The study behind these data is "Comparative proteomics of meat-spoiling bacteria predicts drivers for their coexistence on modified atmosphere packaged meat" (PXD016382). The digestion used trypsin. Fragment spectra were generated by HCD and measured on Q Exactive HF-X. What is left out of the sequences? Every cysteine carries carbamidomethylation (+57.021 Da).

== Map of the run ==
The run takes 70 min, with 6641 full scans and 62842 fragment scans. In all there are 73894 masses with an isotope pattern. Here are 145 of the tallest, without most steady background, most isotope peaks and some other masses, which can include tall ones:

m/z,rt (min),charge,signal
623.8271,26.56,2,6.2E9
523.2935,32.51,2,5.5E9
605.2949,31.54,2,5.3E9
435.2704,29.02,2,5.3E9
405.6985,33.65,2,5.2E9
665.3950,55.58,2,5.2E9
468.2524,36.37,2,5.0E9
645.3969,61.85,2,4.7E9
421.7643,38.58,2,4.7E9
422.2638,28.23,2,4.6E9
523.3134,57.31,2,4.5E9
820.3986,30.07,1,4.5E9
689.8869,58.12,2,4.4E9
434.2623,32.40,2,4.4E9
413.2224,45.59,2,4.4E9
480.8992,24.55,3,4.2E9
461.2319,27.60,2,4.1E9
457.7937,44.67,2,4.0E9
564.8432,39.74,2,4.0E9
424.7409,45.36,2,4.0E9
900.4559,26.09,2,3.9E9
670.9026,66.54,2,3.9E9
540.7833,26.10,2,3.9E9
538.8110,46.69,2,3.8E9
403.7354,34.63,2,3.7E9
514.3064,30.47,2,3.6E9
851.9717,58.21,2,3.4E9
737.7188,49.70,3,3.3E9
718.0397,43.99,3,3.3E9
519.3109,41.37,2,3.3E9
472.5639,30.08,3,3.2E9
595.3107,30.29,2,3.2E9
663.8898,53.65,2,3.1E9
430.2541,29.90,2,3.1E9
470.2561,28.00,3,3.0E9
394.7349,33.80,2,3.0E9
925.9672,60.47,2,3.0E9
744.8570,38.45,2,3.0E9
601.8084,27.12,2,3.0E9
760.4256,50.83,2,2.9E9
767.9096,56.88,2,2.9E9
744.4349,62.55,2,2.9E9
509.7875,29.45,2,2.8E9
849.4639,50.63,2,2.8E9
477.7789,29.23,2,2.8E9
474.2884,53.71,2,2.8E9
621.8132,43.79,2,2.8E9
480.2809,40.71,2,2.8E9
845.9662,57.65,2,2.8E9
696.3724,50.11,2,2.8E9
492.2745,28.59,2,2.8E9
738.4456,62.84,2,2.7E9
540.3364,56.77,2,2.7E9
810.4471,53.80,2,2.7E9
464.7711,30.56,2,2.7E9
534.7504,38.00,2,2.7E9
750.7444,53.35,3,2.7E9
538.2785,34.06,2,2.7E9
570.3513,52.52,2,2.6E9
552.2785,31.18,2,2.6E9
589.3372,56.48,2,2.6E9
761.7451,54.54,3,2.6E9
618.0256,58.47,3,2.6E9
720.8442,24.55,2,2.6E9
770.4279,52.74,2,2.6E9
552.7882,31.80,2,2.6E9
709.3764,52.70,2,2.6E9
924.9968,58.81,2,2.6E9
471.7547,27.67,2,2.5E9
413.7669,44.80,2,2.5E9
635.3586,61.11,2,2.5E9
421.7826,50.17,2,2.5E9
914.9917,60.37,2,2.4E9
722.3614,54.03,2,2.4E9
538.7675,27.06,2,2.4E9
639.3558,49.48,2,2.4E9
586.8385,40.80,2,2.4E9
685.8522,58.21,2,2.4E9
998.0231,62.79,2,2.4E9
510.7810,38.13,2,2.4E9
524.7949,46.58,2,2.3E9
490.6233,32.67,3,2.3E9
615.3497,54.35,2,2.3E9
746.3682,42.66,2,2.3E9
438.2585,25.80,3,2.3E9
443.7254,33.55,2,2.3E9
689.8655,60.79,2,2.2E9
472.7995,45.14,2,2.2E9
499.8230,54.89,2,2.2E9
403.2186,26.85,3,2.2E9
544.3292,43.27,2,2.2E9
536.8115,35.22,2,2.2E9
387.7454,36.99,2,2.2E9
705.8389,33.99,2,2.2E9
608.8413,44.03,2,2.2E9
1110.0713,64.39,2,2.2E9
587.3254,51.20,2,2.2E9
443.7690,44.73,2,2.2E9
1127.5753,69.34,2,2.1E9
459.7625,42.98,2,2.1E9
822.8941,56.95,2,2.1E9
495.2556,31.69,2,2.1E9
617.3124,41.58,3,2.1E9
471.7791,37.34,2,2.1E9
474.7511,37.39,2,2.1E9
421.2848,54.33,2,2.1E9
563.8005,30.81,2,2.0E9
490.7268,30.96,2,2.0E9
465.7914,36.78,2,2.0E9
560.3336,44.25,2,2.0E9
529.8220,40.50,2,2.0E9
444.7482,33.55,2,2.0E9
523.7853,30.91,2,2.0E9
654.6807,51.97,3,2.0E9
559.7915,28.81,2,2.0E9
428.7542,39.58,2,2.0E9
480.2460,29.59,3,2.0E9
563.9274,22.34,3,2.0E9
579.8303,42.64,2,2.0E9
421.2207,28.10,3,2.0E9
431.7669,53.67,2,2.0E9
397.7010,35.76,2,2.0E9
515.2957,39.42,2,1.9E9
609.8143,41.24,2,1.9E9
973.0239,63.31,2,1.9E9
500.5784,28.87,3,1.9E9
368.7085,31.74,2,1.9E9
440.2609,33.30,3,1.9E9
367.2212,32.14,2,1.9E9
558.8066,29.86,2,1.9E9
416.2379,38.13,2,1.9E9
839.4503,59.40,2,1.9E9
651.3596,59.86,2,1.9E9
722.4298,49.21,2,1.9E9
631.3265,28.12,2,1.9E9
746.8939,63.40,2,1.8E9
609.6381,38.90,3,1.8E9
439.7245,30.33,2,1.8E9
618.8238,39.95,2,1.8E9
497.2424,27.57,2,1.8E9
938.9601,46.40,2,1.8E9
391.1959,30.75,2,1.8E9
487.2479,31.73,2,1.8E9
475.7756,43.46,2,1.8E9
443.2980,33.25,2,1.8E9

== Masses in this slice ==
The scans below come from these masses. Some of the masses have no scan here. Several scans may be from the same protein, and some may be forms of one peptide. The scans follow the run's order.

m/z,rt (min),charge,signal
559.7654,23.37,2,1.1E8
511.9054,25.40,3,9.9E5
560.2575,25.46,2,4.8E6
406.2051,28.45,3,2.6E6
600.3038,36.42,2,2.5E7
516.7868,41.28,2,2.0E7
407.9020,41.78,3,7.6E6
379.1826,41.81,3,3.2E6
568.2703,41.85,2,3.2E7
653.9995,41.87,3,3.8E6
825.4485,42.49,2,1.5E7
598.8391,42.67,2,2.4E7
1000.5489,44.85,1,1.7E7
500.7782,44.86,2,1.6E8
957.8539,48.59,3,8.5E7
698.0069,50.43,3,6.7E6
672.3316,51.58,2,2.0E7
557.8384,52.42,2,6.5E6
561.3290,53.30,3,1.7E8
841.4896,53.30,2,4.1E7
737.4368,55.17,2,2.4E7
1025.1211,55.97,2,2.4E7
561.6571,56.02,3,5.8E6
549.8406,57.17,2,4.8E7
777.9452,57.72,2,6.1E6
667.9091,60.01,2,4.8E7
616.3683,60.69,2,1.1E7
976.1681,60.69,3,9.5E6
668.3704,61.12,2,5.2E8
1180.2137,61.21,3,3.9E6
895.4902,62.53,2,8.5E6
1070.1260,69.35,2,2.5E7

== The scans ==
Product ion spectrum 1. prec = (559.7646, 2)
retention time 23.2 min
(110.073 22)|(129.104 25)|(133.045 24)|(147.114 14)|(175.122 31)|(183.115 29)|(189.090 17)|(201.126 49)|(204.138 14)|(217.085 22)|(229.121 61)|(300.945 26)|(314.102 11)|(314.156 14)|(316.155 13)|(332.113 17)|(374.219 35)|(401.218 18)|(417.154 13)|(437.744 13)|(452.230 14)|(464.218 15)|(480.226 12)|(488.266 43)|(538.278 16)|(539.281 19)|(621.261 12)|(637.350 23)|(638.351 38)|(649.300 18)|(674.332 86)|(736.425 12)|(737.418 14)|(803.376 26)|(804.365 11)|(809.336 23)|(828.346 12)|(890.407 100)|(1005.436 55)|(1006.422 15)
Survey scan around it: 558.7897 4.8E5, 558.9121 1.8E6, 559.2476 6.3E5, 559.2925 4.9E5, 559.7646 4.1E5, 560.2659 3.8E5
Candidate: LDSEDANGAAR
Estimated confidence: 99%
From: PepSY domain-containing protein (RAK27_13090, A0AAW9JVG5)
Labelled peaks:
y9 890.407
y7 674.332
b2 229.121
y10 1005.436
a2 201.126
y5 488.266
y4 374.219
y1 175.122
y8 803.376
internal-SE 217.085
internal-DSE 332.113
internal-SE-CO 189.090
b3 316.155
internal-DSE-H2O 314.102

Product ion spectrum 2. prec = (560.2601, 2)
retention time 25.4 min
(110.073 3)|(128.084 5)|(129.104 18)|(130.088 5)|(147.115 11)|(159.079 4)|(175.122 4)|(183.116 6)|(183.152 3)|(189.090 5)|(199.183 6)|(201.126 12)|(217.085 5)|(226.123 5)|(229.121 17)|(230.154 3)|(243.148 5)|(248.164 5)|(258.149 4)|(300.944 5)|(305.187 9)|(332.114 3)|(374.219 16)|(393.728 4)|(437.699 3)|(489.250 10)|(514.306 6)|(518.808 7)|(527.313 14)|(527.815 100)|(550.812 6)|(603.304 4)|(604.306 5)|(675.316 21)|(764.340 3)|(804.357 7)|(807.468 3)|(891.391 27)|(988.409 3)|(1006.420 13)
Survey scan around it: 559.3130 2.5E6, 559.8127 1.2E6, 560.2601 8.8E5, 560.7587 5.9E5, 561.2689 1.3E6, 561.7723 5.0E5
Against scan 1, the neutral mass is about 0.99 Da heavier. The peaks in common include that scan's b2, y1 and y4. Moved by the same mass: that scan's y5 to 489.250, y7 to 675.316, y8 to 804.357, y9 to 891.391, y10 to 1006.420.
Candidate: LDSEDAN(+0.98)GAAR
Estimated confidence: 99%
From: PepSY domain-containing protein (RAK27_13090, A0AAW9JVG5)
Labelled peaks:
y9 891.391
y7 675.316
b2 229.121
y4 374.219
y10 1006.420
a2 201.126
y5 489.250
y8 804.357
y1 175.122
internal-DSE 332.114
y10-H2O 988.409

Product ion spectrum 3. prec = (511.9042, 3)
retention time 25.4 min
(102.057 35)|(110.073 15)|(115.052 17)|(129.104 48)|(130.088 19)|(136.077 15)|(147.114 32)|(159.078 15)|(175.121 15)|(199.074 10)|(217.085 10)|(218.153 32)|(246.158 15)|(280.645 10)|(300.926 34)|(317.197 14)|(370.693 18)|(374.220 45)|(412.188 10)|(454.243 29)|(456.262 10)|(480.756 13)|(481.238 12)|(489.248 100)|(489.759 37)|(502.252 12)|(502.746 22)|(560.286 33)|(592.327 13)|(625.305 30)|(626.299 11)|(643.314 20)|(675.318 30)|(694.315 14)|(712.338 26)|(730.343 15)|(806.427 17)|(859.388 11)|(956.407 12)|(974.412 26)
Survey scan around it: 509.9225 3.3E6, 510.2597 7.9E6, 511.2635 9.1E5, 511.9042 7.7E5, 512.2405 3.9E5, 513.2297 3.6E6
Compared with scan 2, this peptide measures about 414.19 Da heavier. The peaks in common include scan 2's y1, y4, y5 and y7. Moved by the same mass: that scan's b2 to 643.314 (b5 here).
Candidate: EERLDSEDAN(+0.98)GAAR
Estimated confidence: 99%
From: PepSY domain-containing protein (RAK27_13090, A0AAW9JVG5)
Labelled peaks:
y5 489.248
y4 374.220
a1 102.057
y6 560.286
y7 675.318
b5-H2O 625.305
b6-H2O 712.338
b8 974.412
b5 643.314
y2 246.158
y1 175.121
b6 730.343
y3 317.197
y13-NH3^2+ 694.315
b8-H2O 956.407
b7 859.388
y6^2+ 280.645
internal-SE 217.085
internal-SE-H2O 199.074

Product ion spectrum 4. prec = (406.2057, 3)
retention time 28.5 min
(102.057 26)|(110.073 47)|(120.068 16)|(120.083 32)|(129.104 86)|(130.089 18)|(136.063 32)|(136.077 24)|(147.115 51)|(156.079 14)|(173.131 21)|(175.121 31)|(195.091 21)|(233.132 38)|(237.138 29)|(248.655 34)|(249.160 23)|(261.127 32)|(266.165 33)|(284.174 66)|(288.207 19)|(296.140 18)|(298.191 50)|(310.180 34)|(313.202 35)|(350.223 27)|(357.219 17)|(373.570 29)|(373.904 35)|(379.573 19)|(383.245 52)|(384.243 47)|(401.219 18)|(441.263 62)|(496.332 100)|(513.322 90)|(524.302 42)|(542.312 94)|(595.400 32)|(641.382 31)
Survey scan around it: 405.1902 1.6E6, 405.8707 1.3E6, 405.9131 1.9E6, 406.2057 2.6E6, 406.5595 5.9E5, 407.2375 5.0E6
Candidate: no peptide assigned

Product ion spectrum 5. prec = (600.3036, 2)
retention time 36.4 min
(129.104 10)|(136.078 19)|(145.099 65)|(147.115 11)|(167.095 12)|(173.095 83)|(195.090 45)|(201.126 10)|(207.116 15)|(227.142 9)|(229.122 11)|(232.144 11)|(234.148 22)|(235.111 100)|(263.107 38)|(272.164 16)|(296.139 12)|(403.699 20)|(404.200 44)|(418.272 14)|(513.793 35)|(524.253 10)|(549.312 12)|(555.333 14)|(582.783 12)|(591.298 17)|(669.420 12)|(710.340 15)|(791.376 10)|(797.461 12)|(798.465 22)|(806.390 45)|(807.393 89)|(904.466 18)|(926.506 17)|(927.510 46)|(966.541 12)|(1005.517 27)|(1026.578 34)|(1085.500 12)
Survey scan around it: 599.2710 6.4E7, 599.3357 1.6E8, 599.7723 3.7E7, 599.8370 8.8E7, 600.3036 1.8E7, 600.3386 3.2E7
Candidate: GHTLEENMLR
Estimated confidence: 90%
From: acetyl-CoA carboxytransferase (RAK27_06100, A0AAW9JSG3)
Labelled peaks:
b2 195.090
y8 1005.517
y7 904.466
parent-H2O^2+ 591.298
a2 167.095
b3 296.139
y6 791.376
Probable second peptide in the scan: TAVEELHAISK, 2+, precursor 599.34. Ions: y1 147.115, b2 173.095, y2 234.148, b3 272.164, y4 418.272, y5 555.333, y7 797.461, y8 926.506

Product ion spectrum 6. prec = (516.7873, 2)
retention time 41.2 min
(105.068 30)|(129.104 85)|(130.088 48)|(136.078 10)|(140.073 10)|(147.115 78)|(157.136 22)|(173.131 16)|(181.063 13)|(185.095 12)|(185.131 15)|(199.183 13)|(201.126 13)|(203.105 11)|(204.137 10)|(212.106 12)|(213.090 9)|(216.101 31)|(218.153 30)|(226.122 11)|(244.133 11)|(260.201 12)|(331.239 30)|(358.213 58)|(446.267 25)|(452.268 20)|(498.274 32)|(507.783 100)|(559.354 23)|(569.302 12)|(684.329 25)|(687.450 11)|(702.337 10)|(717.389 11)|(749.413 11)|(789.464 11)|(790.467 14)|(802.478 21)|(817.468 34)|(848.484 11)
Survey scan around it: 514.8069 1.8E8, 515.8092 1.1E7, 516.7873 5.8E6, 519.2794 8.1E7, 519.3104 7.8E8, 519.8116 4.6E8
Candidate: DEKTVELAK
Estimated confidence: 35%
Competing matches: SQANSWVLK (15%)
Labelled peaks, taking the likeliest candidate:
parent-H2O^2+ 507.783
y1-H2O 129.104
y1 147.115
y1-NH3 130.088
y2 218.153
y3 331.239
b6-H2O 684.329
y5 559.354
y2-NH3 201.126
b6 702.337

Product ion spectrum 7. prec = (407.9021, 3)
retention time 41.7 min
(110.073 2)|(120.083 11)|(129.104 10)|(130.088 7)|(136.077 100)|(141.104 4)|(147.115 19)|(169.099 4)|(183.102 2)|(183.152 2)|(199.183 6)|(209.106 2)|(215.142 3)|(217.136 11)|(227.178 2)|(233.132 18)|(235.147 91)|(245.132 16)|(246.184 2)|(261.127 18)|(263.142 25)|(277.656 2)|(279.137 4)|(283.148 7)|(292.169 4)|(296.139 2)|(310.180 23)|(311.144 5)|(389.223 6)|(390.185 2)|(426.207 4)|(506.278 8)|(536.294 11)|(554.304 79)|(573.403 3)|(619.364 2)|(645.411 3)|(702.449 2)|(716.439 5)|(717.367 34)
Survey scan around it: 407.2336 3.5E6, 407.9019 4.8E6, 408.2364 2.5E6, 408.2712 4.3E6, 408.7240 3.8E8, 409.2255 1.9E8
Candidate: HASPLPIAYPR
Estimated confidence: 90%
From: MBL fold metallo-hydrolase (RAK27_10175, A0AAW9JTX6)
Labelled peaks:
imm. Y 136.077
y4-NH3^2+ 245.132
b5 506.278
b3 296.139
b2 209.106
y5 619.364
imm. H 110.073

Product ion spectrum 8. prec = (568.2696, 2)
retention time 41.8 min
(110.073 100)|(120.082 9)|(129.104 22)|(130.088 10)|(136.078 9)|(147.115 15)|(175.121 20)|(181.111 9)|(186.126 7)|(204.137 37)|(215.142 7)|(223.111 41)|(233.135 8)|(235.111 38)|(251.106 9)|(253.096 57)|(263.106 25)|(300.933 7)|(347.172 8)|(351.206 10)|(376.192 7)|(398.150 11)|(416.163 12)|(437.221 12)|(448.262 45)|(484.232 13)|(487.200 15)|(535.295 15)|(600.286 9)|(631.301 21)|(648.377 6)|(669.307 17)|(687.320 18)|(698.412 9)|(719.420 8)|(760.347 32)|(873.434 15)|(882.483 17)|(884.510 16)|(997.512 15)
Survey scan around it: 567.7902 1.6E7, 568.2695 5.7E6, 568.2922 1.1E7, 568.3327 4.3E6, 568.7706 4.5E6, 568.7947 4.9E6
Candidate: DFIEFHGDR
Estimated confidence: 99%
From: acetyl-CoA carboxytransferase (RAK27_06100, A0AAW9JSG3)
Labelled peaks:
imm. H 110.073
a2 235.111
y6 760.347
b2 263.106
y5 631.301
y1 175.121
y7 873.434
y4 484.232
y7^2+ 437.221
imm. F 120.082
y3 347.172
b3 376.192
Probable second peptide in the scan: HDYALSPFGK, 2+, precursor 567.79. Ions: y1 147.115, y2 204.137, b2 253.096, y3 351.206, b3 416.163, y4 448.262, b4 487.200, y5 535.295, b5 600.286, y6 648.377, b6 687.320, y7 719.420, y8 882.483, y9 997.512

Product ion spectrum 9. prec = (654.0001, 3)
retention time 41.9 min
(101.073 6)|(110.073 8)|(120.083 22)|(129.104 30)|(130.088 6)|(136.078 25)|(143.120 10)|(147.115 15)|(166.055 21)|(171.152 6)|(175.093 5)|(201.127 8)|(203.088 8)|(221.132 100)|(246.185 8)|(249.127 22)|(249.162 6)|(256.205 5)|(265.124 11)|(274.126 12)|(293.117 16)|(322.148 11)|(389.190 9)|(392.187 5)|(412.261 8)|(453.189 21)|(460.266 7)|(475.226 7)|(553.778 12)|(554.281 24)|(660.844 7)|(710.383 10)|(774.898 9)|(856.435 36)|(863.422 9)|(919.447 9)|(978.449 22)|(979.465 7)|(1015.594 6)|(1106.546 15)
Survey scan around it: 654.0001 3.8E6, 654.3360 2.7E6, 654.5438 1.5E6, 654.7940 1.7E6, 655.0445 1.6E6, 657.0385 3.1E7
Candidate: TFYEVTIKN(+0.98)GSNETEVK
Estimated confidence: 98%
From: PepSY domain-containing protein (RAK27_13090, A0AAW9JVG5)
Labelled peaks:
a2 221.132
y15^2+ 856.435
y1-H2O 129.104
imm. Y 136.078
imm. F 120.083
b2 249.127
y9 978.449
internal-YE 293.117
y10 1106.546
y1 147.115
y10^2+ 553.778
internal-YE-CO 265.124
y13^2+ 710.383
y14^2+ 774.898
y8 863.422
y2 246.185
internal-VT 201.127
y12^2+ 660.844
y1-NH3 130.088
internal-YEV 392.187

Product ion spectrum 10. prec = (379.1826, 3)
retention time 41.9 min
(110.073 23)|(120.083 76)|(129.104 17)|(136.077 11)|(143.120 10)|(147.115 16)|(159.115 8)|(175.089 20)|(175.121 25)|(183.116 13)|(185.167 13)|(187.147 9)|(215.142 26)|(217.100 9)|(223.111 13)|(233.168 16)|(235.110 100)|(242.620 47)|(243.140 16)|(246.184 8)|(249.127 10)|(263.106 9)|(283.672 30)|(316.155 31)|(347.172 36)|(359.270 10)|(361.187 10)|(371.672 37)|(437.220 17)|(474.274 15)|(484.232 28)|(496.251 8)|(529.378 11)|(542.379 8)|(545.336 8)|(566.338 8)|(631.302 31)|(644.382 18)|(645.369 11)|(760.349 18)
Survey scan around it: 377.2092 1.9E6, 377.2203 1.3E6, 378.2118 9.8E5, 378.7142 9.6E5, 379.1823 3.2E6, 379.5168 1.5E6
Same neutral mass as scan 8, in a different charge state and at about the same time. Recurring here: that scan's b2, y1, y3, y4, y5, y6 and y7^2+.
Candidate: DFIEFHGDR
Estimated confidence: 99%
From: acetyl-CoA carboxytransferase (RAK27_06100, A0AAW9JSG3)
Labelled peaks:
a2 235.110
imm. F 120.083
y4^2+ 242.620
y6-H2O^2+ 371.672
y3 347.172
y5 631.302
y5^2+ 316.155
y4 484.232
y1 175.121
imm. H 110.073
y6 760.349
y7^2+ 437.220
b2 263.106

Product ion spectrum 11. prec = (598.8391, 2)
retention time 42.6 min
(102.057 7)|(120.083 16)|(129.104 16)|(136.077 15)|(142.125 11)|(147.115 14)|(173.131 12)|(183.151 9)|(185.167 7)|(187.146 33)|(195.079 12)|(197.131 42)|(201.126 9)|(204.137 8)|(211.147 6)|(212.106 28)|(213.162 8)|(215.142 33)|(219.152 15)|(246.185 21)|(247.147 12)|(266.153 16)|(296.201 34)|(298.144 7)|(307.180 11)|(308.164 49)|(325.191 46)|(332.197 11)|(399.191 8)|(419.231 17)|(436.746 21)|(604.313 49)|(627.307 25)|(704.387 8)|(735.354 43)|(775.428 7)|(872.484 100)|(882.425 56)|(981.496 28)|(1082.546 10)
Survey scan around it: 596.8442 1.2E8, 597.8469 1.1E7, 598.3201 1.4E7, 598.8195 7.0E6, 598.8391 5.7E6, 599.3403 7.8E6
Candidate: NPLPAETIDVK
Estimated confidence: 99%
From: MBL fold metallo-hydrolase (RAK27_10175, A0AAW9JTX6)
Labelled peaks:
y8 872.484
b6-H2O 604.313
b3-NH3 308.164
b3 325.191
b2 212.106
internal-PAETID 627.307
y2 246.185
y8^2+ 436.746
y1-H2O 129.104
y1 147.115
b2-NH3 195.079
b3-H2O 307.180
internal-PL-CO 183.151
y6 704.387
internal-PAET 399.191
imm. E 102.057
y7 775.428
internal-PAE 298.144
internal-PL 211.147
Probable second peptide in the scan: LTVFMGQSGAGK, 2+, precursor 598.32. Ions: y2 204.137, b2 215.142, y4 332.197, y5 419.231, y8 735.354, y9 882.425, y10 981.496, y11 1082.546

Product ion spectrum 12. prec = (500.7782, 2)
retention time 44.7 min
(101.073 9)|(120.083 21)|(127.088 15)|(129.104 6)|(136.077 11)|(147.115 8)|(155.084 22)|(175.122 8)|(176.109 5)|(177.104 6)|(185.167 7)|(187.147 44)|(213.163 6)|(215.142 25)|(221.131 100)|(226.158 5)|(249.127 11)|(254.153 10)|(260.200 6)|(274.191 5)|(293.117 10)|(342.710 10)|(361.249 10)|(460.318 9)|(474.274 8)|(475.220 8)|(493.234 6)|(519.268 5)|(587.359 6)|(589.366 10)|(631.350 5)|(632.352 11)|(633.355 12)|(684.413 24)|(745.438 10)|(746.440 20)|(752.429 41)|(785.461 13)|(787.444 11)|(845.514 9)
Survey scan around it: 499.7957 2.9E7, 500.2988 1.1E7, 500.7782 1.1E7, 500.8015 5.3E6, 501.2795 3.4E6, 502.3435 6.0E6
Candidate: TFYEVTIK
Estimated confidence: 99%
From: PepSY domain-containing protein (RAK27_13090, A0AAW9JVG5)
Labelled peaks:
a2 221.131
internal-TI-CO 187.147
y6 752.429
internal-TI 215.142
imm. F 120.083
imm. Y 136.077
b2 249.127
y3 361.249
y5 589.366
internal-YE 293.117
y4 460.318
y1 147.115
y1-H2O 129.104
y2 260.200
internal-YEVT 493.234

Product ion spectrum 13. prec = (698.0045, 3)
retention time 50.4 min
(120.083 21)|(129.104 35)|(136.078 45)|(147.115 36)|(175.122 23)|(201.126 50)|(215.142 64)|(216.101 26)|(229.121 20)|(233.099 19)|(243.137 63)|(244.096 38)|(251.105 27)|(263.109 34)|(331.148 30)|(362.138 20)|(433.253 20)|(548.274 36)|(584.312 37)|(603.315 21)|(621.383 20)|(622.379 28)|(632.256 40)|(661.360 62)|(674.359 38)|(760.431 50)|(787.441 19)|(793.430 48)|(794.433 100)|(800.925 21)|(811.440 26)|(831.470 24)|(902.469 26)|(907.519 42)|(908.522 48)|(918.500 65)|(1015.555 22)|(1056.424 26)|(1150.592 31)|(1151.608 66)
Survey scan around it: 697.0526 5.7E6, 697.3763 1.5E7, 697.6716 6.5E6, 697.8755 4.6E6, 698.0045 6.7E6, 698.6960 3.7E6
Candidate: ESHMFPDETVSAVIDSQAK selected as M+1
Estimated confidence: 90%
From: MBL fold metallo-hydrolase (RAK27_10175, A0AAW9JTX6)
Labelled peaks:
y9 918.500
y6 661.360
y7 760.431
y2-NH3 201.126
b5 632.256
y5 548.274
y1 147.115
y1-H2O 129.104
b9-H2O 1056.424
y8 831.470
imm. F 120.083

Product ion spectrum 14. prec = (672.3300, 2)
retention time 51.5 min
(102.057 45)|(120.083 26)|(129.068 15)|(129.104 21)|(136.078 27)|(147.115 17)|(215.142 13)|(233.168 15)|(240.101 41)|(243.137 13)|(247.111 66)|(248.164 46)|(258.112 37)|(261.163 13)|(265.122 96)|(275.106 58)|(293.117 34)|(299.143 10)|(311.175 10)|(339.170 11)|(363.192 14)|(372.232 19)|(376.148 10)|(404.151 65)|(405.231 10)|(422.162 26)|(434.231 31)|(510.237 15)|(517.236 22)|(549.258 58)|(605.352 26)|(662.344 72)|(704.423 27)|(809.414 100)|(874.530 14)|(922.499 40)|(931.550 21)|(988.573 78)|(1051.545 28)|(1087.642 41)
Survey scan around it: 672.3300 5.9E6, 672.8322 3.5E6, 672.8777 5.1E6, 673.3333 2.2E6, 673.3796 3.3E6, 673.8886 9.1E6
Candidate: EYELFIDADTK
Estimated confidence: 99%
From: PepSY domain-containing protein (RAK27_13090, A0AAW9JVG5)
Labelled peaks:
y7 809.414
a2 265.122
y6 662.344
b3-H2O 404.151
b2-H2O 275.106
y5 549.258
y2 248.164
a1 102.057
y8 922.499
b2 293.117
y4 434.231
y9 1051.545
imm. Y 136.078
b3 422.162
imm. F 120.083
b4-H2O 517.236
y1-H2O 129.104
y1 147.115
internal-LF-CO 233.168
y3 363.192
internal-LF 261.163
internal-EL-CO 215.142
internal-EL 243.137

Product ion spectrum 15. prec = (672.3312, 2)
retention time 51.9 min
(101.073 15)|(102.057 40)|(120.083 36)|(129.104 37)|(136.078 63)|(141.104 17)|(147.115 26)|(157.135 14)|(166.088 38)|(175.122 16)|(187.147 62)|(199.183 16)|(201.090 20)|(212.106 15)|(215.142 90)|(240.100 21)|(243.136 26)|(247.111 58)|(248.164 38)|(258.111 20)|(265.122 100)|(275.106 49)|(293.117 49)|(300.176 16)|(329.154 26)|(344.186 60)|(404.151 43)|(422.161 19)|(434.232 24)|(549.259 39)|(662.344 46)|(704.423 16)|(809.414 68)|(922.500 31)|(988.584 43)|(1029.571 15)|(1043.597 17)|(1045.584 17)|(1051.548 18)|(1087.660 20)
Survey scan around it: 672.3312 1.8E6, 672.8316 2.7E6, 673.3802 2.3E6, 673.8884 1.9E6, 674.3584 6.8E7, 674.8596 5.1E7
Same precursor as scan 14 and at about the same time. Recurring here: scan 14's y1, y2, y4, y5, y6, y7, y8 and y9.
Candidate: EYELFIDADTK
Estimated confidence: 99%
From: PepSY domain-containing protein (RAK27_13090, A0AAW9JVG5)
Labelled peaks:
a2 265.122
internal-EL-CO 215.142
y7 809.414
imm. Y 136.078
b2 293.117
b2-H2O 275.106
y6 662.344
b3-H2O 404.151
a1 102.057
y5 549.259
y2 248.164
y1-H2O 129.104
imm. F 120.083
y8 922.500
y1 147.115
internal-EL 243.136
y4 434.232
b3 422.161
y9 1051.548

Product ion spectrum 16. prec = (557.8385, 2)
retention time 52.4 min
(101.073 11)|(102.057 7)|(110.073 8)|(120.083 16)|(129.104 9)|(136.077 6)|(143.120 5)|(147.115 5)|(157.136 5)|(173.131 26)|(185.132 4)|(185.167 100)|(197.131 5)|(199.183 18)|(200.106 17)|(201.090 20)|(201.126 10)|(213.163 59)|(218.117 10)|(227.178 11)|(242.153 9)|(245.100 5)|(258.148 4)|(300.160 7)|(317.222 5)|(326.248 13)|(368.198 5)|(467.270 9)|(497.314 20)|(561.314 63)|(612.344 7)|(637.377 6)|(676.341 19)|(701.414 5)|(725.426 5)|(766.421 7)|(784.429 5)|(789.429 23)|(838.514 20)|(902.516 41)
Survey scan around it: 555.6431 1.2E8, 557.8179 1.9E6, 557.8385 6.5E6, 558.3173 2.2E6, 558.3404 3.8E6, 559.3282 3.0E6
Candidate: VILLDPM(+15.99)LGK
Estimated confidence: 99%
From: MBL fold metallo-hydrolase (RAK27_10175, A0AAW9JTX6)
Labelled peaks:
a2 185.167
y5 561.314
b2 213.163
y8 902.516
y7 789.429
y5-CH4SO 497.314
y8-CH4SO 838.514
y6 676.341
internal-IL-CO 199.183
b3 326.248
internal-IL 227.178
y1-H2O 129.104
y6-CH4SO 612.344
y7-CH4SO 725.426
y1 147.115
y3 317.222
internal-PM(+15.99) 245.100

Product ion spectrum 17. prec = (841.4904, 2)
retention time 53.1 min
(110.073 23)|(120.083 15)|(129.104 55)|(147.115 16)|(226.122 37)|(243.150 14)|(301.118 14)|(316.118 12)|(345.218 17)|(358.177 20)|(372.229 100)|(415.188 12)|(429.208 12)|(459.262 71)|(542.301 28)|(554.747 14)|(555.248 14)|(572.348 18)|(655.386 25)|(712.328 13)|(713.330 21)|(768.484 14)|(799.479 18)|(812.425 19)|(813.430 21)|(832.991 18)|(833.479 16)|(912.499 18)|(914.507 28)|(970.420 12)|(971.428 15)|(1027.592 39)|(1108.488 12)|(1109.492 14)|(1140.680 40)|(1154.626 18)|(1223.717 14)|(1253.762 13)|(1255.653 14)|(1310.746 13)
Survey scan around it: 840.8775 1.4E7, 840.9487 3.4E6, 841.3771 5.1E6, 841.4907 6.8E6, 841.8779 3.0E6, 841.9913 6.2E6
Candidate: KNDALLLDNIISPQK
Estimated confidence: 99%
From: PepSY domain-containing protein (RAK27_13090, A0AAW9JVG5)
Labelled peaks:
y3 372.229
y4 459.262
y1-H2O 129.104
y10 1140.680
y9 1027.592
b2-NH3 226.122
y8 914.507
b5 542.301
b6 655.386
b3 358.177
y5 572.348
y7 799.479
y1 147.115
internal-NDA 301.118
b11 1223.717
b2 243.150
b12 1310.746
y11 1253.762

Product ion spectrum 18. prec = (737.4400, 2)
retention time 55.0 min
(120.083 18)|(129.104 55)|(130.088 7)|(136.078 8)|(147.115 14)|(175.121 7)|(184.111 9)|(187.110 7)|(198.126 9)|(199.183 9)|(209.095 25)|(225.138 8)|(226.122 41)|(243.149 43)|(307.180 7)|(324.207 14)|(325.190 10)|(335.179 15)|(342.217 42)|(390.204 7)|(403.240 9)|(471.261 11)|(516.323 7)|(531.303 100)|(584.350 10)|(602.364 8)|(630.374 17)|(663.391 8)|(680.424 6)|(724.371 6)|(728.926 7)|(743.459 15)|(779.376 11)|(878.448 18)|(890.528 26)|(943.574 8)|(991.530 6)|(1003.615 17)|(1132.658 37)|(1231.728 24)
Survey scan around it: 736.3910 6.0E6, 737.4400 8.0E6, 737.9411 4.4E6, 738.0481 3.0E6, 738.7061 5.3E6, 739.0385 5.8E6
Candidate: NKVELFLVPVGMK
Estimated confidence: 99%
From: MBL fold metallo-hydrolase (RAK27_10175, A0AAW9JTX6)
Labelled peaks:
y5 531.303
y1-H2O 129.104
b2 243.149
b3 342.217
b2-NH3 226.122
y10 1132.658
y8 890.528
y11 1231.728
imm. F 120.083
y6 630.374
y9 1003.615
y3 335.179
y7 743.459
y1 147.115
b3-H2O 324.207
b4 471.261
b3-NH3 325.190
b5 584.350
b8 943.574
b2-H2O 225.138
parent-NH3^2+ 728.926
y6-NH3^2+ 307.180
y1-NH3 130.088
internal-ELF 390.204
Probable second peptide in the scan: LGEHNIDVLEGNEQFINAAK, 3+, precursor 737.72. Ions: y5 516.323, y6 663.391, b7 779.376, b8 878.448, b9 991.530

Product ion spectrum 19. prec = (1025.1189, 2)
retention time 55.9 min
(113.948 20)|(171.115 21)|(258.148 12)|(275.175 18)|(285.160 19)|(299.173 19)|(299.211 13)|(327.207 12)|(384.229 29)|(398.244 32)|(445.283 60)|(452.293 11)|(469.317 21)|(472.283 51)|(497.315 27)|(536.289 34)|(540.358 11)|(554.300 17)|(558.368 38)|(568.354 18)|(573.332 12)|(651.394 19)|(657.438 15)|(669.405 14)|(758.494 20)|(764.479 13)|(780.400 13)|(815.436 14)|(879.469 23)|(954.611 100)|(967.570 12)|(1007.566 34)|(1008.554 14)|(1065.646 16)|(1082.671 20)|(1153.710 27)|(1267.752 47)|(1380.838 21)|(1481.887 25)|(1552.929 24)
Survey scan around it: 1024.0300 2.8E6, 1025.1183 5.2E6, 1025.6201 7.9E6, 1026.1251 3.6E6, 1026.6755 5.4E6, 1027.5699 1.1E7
Candidate: AVVGGIATLNAQPVTVIGIQK
Estimated confidence: 99%
From: acetyl-CoA carboxytransferase (RAK27_06100, A0AAW9JSG3)
Labelled peaks:
y9 954.611
y4 445.283
y12 1267.752
y5 558.368
b5 384.229
b6 497.315
y11 1153.710
y14 1481.887
y15 1552.929
b2 171.115
y13 1380.838
a6 469.317
y7 758.494
y10 1082.671
b8-H2O 651.394
internal-LNA 299.173
y2 275.175
b7 568.354
y10-NH3 1065.646
y6 657.438
b8 669.405
a4 299.211
b9-H2O 764.479
y2-NH3 258.148
b4 327.207
b11 967.570
a7 540.358

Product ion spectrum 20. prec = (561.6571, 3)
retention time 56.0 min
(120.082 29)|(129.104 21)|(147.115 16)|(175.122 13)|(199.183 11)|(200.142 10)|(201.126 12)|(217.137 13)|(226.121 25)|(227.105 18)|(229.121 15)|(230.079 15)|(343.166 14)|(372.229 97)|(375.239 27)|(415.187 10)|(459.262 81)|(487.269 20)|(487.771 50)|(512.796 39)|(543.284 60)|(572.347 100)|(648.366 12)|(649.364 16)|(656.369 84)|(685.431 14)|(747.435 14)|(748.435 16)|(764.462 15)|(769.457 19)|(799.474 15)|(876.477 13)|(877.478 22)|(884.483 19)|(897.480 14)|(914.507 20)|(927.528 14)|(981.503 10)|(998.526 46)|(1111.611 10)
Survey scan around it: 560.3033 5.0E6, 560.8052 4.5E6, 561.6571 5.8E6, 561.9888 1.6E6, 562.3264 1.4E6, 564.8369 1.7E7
Against scan 17, the neutral mass is about 0.98 Da heavier. The peaks in common include scan 17's y1, y3, y4, y5, y7 and y8. Shifted by that mass: scan 17's b5 to 543.284, b6 to 656.369.
Candidate: KN(+0.98)DALLLDNIISPQK
Estimated confidence: 90%
From: PepSY domain-containing protein (RAK27_13090, A0AAW9JVG5)
Labelled peaks:
y5 572.347
y3 372.229
b6 656.369
y4 459.262
b5 543.284
b9 998.526
b2-H2O 226.121
y1-H2O 129.104
y8 914.507
b8 884.483
b7 769.457
b2-NH3 227.105
y1 147.115
y7 799.474
internal-LD 229.121
internal-DN 230.079
y8-NH3 897.480
internal-LDN 343.166
y6 685.431
internal-IS 201.126
internal-N(+0.98)DAL 415.187
b9-NH3 981.503
b10 1111.611

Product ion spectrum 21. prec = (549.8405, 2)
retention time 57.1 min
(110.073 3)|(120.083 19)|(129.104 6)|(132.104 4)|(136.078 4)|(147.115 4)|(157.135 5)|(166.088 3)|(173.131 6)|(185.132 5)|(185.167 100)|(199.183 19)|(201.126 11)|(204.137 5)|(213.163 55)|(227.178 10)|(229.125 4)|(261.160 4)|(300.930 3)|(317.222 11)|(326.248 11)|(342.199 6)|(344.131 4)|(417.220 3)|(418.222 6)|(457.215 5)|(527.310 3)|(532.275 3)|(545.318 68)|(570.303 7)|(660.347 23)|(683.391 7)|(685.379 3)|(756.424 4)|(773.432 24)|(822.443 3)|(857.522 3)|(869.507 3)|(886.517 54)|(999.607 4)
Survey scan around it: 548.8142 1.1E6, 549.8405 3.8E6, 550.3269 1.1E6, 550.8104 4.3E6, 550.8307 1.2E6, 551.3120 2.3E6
Against scan 16, the neutral mass is about 16.00 Da lighter. Recurring here: that scan's b2, b3, y1 and y3. Shifted by that mass: that scan's y5 to 545.318, y6 to 660.347, y7 to 773.432, y8 to 886.517.
Candidate: VILLDPMLGK
Estimated confidence: 99%
From: MBL fold metallo-hydrolase (RAK27_10175, A0AAW9JTX6)
Labelled peaks:
a2 185.167
y5 545.318
b2 213.163
y8 886.517
y7 773.432
y6 660.347
internal-IL-CO 199.183
y3 317.222
b3 326.248
internal-IL 227.178
y1-H2O 129.104
y2 204.137
internal-LDPM 457.215
y9 999.607
internal-DPM 344.131
y1 147.115

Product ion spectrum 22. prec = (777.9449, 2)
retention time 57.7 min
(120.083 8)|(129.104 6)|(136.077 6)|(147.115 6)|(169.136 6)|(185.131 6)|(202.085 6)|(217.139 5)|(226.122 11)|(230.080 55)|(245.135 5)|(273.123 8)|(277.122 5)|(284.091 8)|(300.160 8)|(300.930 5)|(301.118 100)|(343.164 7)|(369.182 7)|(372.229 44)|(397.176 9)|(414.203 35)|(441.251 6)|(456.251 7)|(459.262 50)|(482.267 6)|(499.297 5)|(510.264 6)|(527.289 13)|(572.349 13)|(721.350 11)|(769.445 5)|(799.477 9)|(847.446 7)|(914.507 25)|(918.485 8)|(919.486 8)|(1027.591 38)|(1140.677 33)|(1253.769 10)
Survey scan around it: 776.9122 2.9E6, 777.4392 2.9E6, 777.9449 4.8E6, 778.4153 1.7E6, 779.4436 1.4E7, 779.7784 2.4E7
Candidate: NDALLLDNIISPQK selected as M+1
Estimated confidence: 99%
From: PepSY domain-containing protein (RAK27_13090, A0AAW9JVG5)
Labelled peaks:
b3 301.118
b2 230.080
y4 459.262
y3 372.229
y9 1027.591
b4 414.203
y10 1140.677
y8 914.507
y5 572.349
b5 527.289
internal-PQ 226.122
y11 1253.769
b4-NH3 397.176
y7 799.477
a3 273.123
internal-DAL 300.160
b3-NH3 284.091
internal-LLDN 456.251
internal-LDN 343.164
y1 147.115
a2 202.085
b5-NH3 510.264
y1-H2O 129.104
internal-AL 185.131
y4-H2O 441.251
a5 499.297

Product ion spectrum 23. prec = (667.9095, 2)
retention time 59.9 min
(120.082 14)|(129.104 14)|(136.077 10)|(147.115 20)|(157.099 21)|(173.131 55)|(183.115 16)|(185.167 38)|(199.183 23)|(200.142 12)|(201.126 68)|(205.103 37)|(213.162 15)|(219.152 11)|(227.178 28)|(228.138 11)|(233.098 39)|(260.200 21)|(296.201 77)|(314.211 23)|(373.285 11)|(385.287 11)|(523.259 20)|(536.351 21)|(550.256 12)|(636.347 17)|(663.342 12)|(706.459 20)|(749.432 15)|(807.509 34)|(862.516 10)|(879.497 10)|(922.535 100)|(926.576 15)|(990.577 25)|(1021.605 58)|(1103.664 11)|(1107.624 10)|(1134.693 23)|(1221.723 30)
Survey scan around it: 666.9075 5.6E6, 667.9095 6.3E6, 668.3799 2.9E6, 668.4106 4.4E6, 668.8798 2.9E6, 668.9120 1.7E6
Candidate: ISLVDTGIYILK
Estimated confidence: 99%
From: MBL fold metallo-hydrolase (RAK27_10175, A0AAW9JTX6)
Labelled peaks:
y8 922.535
b3-H2O 296.201
b2 201.126
y9 1021.605
a2 173.131
internal-LV-CO 185.167
y7 807.509
y11 1221.723
internal-IL 227.178
y10 1134.693
b3 314.211
internal-IL-CO 199.183
y2 260.200
y4 536.351
y6 706.459
y1 147.115
b2-H2O 183.115
internal-LV 213.162
y1-H2O 129.104
y3 373.285
imm. Y 136.077
Probable second peptide in the scan: TMIGALLLGATM(+15.99)K, 2+, precursor 668.38. Ions: b2 233.098, y5 523.259, y6 636.347, y7 749.432, y8 862.516, y10 990.577, y11 1103.664

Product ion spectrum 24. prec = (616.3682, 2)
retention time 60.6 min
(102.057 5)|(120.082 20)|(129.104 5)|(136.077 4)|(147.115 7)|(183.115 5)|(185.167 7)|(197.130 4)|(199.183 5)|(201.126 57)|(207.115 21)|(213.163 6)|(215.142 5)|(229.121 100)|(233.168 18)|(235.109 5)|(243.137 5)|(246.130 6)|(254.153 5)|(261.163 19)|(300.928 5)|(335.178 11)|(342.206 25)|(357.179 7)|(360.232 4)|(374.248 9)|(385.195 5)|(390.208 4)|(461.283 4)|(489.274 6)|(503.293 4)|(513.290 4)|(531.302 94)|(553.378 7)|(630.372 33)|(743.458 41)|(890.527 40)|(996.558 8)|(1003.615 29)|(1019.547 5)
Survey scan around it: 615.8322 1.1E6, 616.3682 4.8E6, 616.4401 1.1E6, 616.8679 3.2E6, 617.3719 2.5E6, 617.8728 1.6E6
Against scan 18, the neutral mass is about 242.14 Da lighter. The peaks in common include that scan's y1, y3, y5, y6, y7, y8 and y9. Moved by the same mass: scan 18's b4 to 229.121 (b2 here), b5 to 342.206 (b3 here).
Candidate: VELFLVPVGMK
Estimated confidence: 99%
From: MBL fold metallo-hydrolase (RAK27_10175, A0AAW9JTX6)
Labelled peaks:
b2 229.121
y5 531.302
a2 201.126
y7 743.458
y8 890.527
y6 630.372
y9 1003.615
b3 342.206
imm. F 120.082
internal-LF 261.163
internal-LF-CO 233.168
y3 335.178
internal-LFL 374.248
y1 147.115
internal-LV-CO 185.167
internal-LV 213.163
b4 489.274
internal-EL 243.137
internal-EL-CO 215.142
internal-PVGM 385.195
y1-H2O 129.104
imm. E 102.057
internal-PVG 254.153
internal-ELF 390.208
a4 461.283
internal-ELFL 503.293
internal-FLV 360.232
internal-VP 197.130

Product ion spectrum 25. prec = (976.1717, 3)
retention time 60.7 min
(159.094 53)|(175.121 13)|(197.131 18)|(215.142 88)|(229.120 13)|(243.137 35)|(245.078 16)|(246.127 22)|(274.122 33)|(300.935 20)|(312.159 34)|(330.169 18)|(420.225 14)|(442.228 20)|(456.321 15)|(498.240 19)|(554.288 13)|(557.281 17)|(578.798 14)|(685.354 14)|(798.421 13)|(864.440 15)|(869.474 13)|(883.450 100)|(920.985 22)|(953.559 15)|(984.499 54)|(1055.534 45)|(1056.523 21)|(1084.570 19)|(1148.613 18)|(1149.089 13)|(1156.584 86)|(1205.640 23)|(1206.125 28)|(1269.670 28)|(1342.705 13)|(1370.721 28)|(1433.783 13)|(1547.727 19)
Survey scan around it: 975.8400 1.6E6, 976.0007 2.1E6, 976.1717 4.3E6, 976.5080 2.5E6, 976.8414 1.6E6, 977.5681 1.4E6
Candidate: EISWNQDVLLDELTITATPTQHSTGR selected as M+1
Estimated confidence: 90%
Competing matches: EISWN(+0.98)QDVLLDELTITATPTQHSTGR (10%)
From: MBL fold metallo-hydrolase (RAK27_10175, A0AAW9JTX6)
Labelled peaks, taking the likeliest candidate:
y8 883.450
a2 215.142
y11 1156.584
y9 984.499
imm. W 159.094
y10 1055.534
b2 243.137
b3-H2O 312.159
internal-SW 274.122
y12 1269.670
y13 1370.721
y22^2+ 1205.640
y17^2+ 920.985
internal-SW-CO 246.127
y8^2+ 442.228
y20^2+ 1084.570
b4-H2O 498.240
y21^2+ 1148.613
b3 330.169
y5 557.281
internal-DE 245.078
y16^2+ 864.440
y4 420.225
y11^2+ 578.798
y15-NH3^2+ 798.421
internal-LD 229.120
y1 175.121

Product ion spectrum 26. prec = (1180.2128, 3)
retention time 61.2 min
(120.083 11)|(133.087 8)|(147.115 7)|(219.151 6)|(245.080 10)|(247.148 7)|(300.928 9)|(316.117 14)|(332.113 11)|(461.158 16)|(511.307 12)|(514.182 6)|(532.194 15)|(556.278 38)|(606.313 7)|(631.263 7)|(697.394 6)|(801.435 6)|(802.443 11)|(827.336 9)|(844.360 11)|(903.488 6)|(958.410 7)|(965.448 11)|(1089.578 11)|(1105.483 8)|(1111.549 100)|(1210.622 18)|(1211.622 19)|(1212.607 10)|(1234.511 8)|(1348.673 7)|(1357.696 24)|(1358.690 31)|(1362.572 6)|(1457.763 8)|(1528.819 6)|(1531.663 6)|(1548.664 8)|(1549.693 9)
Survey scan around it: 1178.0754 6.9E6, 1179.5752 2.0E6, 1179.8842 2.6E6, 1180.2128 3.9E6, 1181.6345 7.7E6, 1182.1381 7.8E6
Candidate: none found

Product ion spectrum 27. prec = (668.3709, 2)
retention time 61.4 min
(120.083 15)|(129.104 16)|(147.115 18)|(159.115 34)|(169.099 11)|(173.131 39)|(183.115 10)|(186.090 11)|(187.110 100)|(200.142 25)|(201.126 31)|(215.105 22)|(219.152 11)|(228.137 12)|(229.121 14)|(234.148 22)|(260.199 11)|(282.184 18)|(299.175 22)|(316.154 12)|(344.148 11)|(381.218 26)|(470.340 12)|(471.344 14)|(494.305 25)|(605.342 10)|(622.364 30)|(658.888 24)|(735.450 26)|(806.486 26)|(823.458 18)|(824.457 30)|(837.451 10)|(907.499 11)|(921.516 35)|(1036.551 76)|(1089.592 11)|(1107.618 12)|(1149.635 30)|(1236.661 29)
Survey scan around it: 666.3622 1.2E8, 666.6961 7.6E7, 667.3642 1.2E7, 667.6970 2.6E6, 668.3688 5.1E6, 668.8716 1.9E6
Candidate: VSLDDAIQLFSK
Estimated confidence: 99%
From: PepSY domain-containing protein (RAK27_13090, A0AAW9JVG5)
Labelled peaks:
b2 187.110
y9 1036.551
internal-SL-CO 173.131
y8 921.516
a2 159.115
internal-SL 201.126
y10 1149.635
y5 622.364
y11 1236.661
y6 735.450
y7 806.486
y3 381.218
y4 494.305
y2 234.148
y1 147.115
b3-H2O 282.184
y1-H2O 129.104
imm. F 120.083
internal-LD 229.121
internal-SLD 316.154
b2-H2O 169.099
internal-LDD 344.148
y5-NH3 605.342
internal-SL-H2O 183.115

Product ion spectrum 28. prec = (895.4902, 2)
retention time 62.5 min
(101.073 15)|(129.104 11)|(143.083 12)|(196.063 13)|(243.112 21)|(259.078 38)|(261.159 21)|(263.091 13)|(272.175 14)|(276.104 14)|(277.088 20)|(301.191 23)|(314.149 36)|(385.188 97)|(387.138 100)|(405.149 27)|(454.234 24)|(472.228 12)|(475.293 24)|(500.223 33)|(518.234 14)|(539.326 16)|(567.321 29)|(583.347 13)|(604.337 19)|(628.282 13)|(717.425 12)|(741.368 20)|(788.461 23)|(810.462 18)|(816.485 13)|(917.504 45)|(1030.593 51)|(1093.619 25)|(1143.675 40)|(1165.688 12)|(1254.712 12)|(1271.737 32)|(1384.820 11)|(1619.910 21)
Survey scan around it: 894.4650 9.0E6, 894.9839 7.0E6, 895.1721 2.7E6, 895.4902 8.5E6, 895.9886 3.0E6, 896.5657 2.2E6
Candidate: EM(+15.99)QLQLIEALETLNK selected as M+1
Estimated confidence: 99%
From: acetyl-CoA carboxytransferase (RAK27_06100, A0AAW9JSG3)
Labelled peaks:
b3-H2O 387.138
y9 1030.593
y8 917.504
y10 1143.675
b2-H2O 259.078
b4-H2O 500.223
y11 1271.737
b3 405.149
b4-CH4SO 454.234
y4 475.293
y7 788.461
y2 261.159
b2 277.088
b6-H2O 741.368
y5 604.337
imm. Q 101.073
b4 518.234
internal-M(+15.99)Q 276.104
b5-H2O 628.282
y11-NH3 1254.712
y6 717.425
y12 1384.820
y1-H2O 129.104

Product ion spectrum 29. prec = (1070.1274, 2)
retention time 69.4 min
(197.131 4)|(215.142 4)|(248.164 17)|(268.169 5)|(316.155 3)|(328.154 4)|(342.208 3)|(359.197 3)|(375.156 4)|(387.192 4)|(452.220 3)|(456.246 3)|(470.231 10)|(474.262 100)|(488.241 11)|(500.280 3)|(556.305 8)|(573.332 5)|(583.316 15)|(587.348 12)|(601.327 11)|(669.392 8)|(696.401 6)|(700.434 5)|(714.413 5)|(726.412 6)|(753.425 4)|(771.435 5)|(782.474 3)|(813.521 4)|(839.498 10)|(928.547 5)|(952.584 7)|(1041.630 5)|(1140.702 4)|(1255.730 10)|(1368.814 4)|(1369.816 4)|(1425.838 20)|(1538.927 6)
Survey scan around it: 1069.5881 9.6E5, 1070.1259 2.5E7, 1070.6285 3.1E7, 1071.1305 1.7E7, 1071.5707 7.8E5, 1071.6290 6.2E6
Candidate: LTASDLLGLDVIDLLIPETK
Estimated confidence: 99%
From: acetyl-CoA carboxytransferase (RAK27_06100, A0AAW9JSG3)
Labelled peaks:
y4 474.262
y13 1425.838
y2 248.164
b6-H2O 583.316
y5 587.348
b6 601.327
b5 488.241
b5-H2O 470.231
y11 1255.730
y14 1538.927
b7-H2O 696.401
y9 1041.630
b7 714.413
y8 928.547
a6 573.332
y6 700.434
b3-H2O 268.169
b8 771.435
b2-H2O 197.131
b2 215.142
internal-PET 328.154
y7 813.521
internal-ASDL 387.192
internal-TASD 375.156
y12 13C 1369.816
b8-H2O 753.425
y10 1140.702
y12 1368.814
y4-H2O 456.246
internal-DLL 342.208
y3-H2O 359.197
internal-SDL 316.155

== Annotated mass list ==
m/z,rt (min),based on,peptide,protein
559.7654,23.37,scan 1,LDSEDANGAAR,PepSY domain-containing protein (A0AAW9JVG5)
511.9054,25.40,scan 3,EERLDSEDAN(+0.98)GAAR,PepSY domain-containing protein (A0AAW9JVG5)
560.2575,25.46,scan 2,LDSEDAN(+0.98)GAAR,PepSY domain-containing protein (A0AAW9JVG5)
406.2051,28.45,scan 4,unknown,-
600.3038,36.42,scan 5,GHTLEENMLR,acetyl-CoA carboxytransferase (A0AAW9JSG3)
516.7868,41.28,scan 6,DEKTVELAK (only a guess),-
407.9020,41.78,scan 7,HASPLPIAYPR,MBL fold metallo-hydrolase (A0AAW9JTX6)
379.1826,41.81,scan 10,DFIEFHGDR,acetyl-CoA carboxytransferase (A0AAW9JSG3)
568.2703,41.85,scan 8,DFIEFHGDR,acetyl-CoA carboxytransferase (A0AAW9JSG3)
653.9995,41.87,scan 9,TFYEVTIKN(+0.98)GSNETEVK,PepSY domain-containing protein (A0AAW9JVG5)
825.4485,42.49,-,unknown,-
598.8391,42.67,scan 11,NPLPAETIDVK,MBL fold metallo-hydrolase (A0AAW9JTX6)
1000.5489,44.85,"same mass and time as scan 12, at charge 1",TFYEVTIK,PepSY domain-containing protein (A0AAW9JVG5)
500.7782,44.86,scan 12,TFYEVTIK,PepSY domain-containing protein (A0AAW9JVG5)
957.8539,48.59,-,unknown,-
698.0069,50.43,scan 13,ESHMFPDETVSAVIDSQAK selected as M+1,MBL fold metallo-hydrolase (A0AAW9JTX6)
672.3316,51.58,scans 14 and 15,EYELFIDADTK,PepSY domain-containing protein (A0AAW9JVG5)
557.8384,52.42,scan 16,VILLDPM(+15.99)LGK,MBL fold metallo-hydrolase (A0AAW9JTX6)
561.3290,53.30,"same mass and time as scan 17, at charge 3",KNDALLLDNIISPQK,PepSY domain-containing protein (A0AAW9JVG5)
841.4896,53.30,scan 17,KNDALLLDNIISPQK,PepSY domain-containing protein (A0AAW9JVG5)
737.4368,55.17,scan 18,NKVELFLVPVGMK,MBL fold metallo-hydrolase (A0AAW9JTX6)
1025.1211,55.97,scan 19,AVVGGIATLNAQPVTVIGIQK,acetyl-CoA carboxytransferase (A0AAW9JSG3)
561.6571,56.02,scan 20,KN(+0.98)DALLLDNIISPQK,PepSY domain-containing protein (A0AAW9JVG5)
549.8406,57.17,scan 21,VILLDPMLGK,MBL fold metallo-hydrolase (A0AAW9JTX6)
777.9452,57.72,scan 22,NDALLLDNIISPQK selected as M+1,PepSY domain-containing protein (A0AAW9JVG5)
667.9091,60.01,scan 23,ISLVDTGIYILK,MBL fold metallo-hydrolase (A0AAW9JTX6)
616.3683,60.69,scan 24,VELFLVPVGMK,MBL fold metallo-hydrolase (A0AAW9JTX6)
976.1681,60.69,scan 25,EISWNQDVLLDELTITATPTQHSTGR selected as M+1,MBL fold metallo-hydrolase (A0AAW9JTX6)
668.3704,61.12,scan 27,VSLDDAIQLFSK,PepSY domain-containing protein (A0AAW9JVG5)
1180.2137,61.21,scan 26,unknown,-
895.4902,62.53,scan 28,EM(+15.99)QLQLIEALETLNK selected as M+1,acetyl-CoA carboxytransferase (A0AAW9JSG3)
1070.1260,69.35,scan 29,LTASDLLGLDVIDLLIPETK,acetyl-CoA carboxytransferase (A0AAW9JSG3)

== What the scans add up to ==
- Scans 1, 2, 3, 9, 12, 14, 15, 17, 20, 22 and 27: 8 peptides of PepSY domain-containing protein (RAK27_13090, A0AAW9JVG5). These scans cover residues 67-78, 109-119, 126-154 and 181-197 of its 212 residues.
- Scans 5, 8, 10, 19, 28 and 29: 5 peptides of acetyl-CoA carboxytransferase (RAK27_06100, A0AAW9JSG3). These scans cover residues 32-40, 47-77, 200-219 and 232-246 of its 263 residues.
- Scans 7, 11, 13, 16, 18, 21, 23, 24 and 25: 8 peptides of MBL fold metallo-hydrolase (RAK27_10175, A0AAW9JTX6). These scans cover residues 6-17, 30-40, 65-85, 123-135, 150-175 and 235-253 of its 313 residues.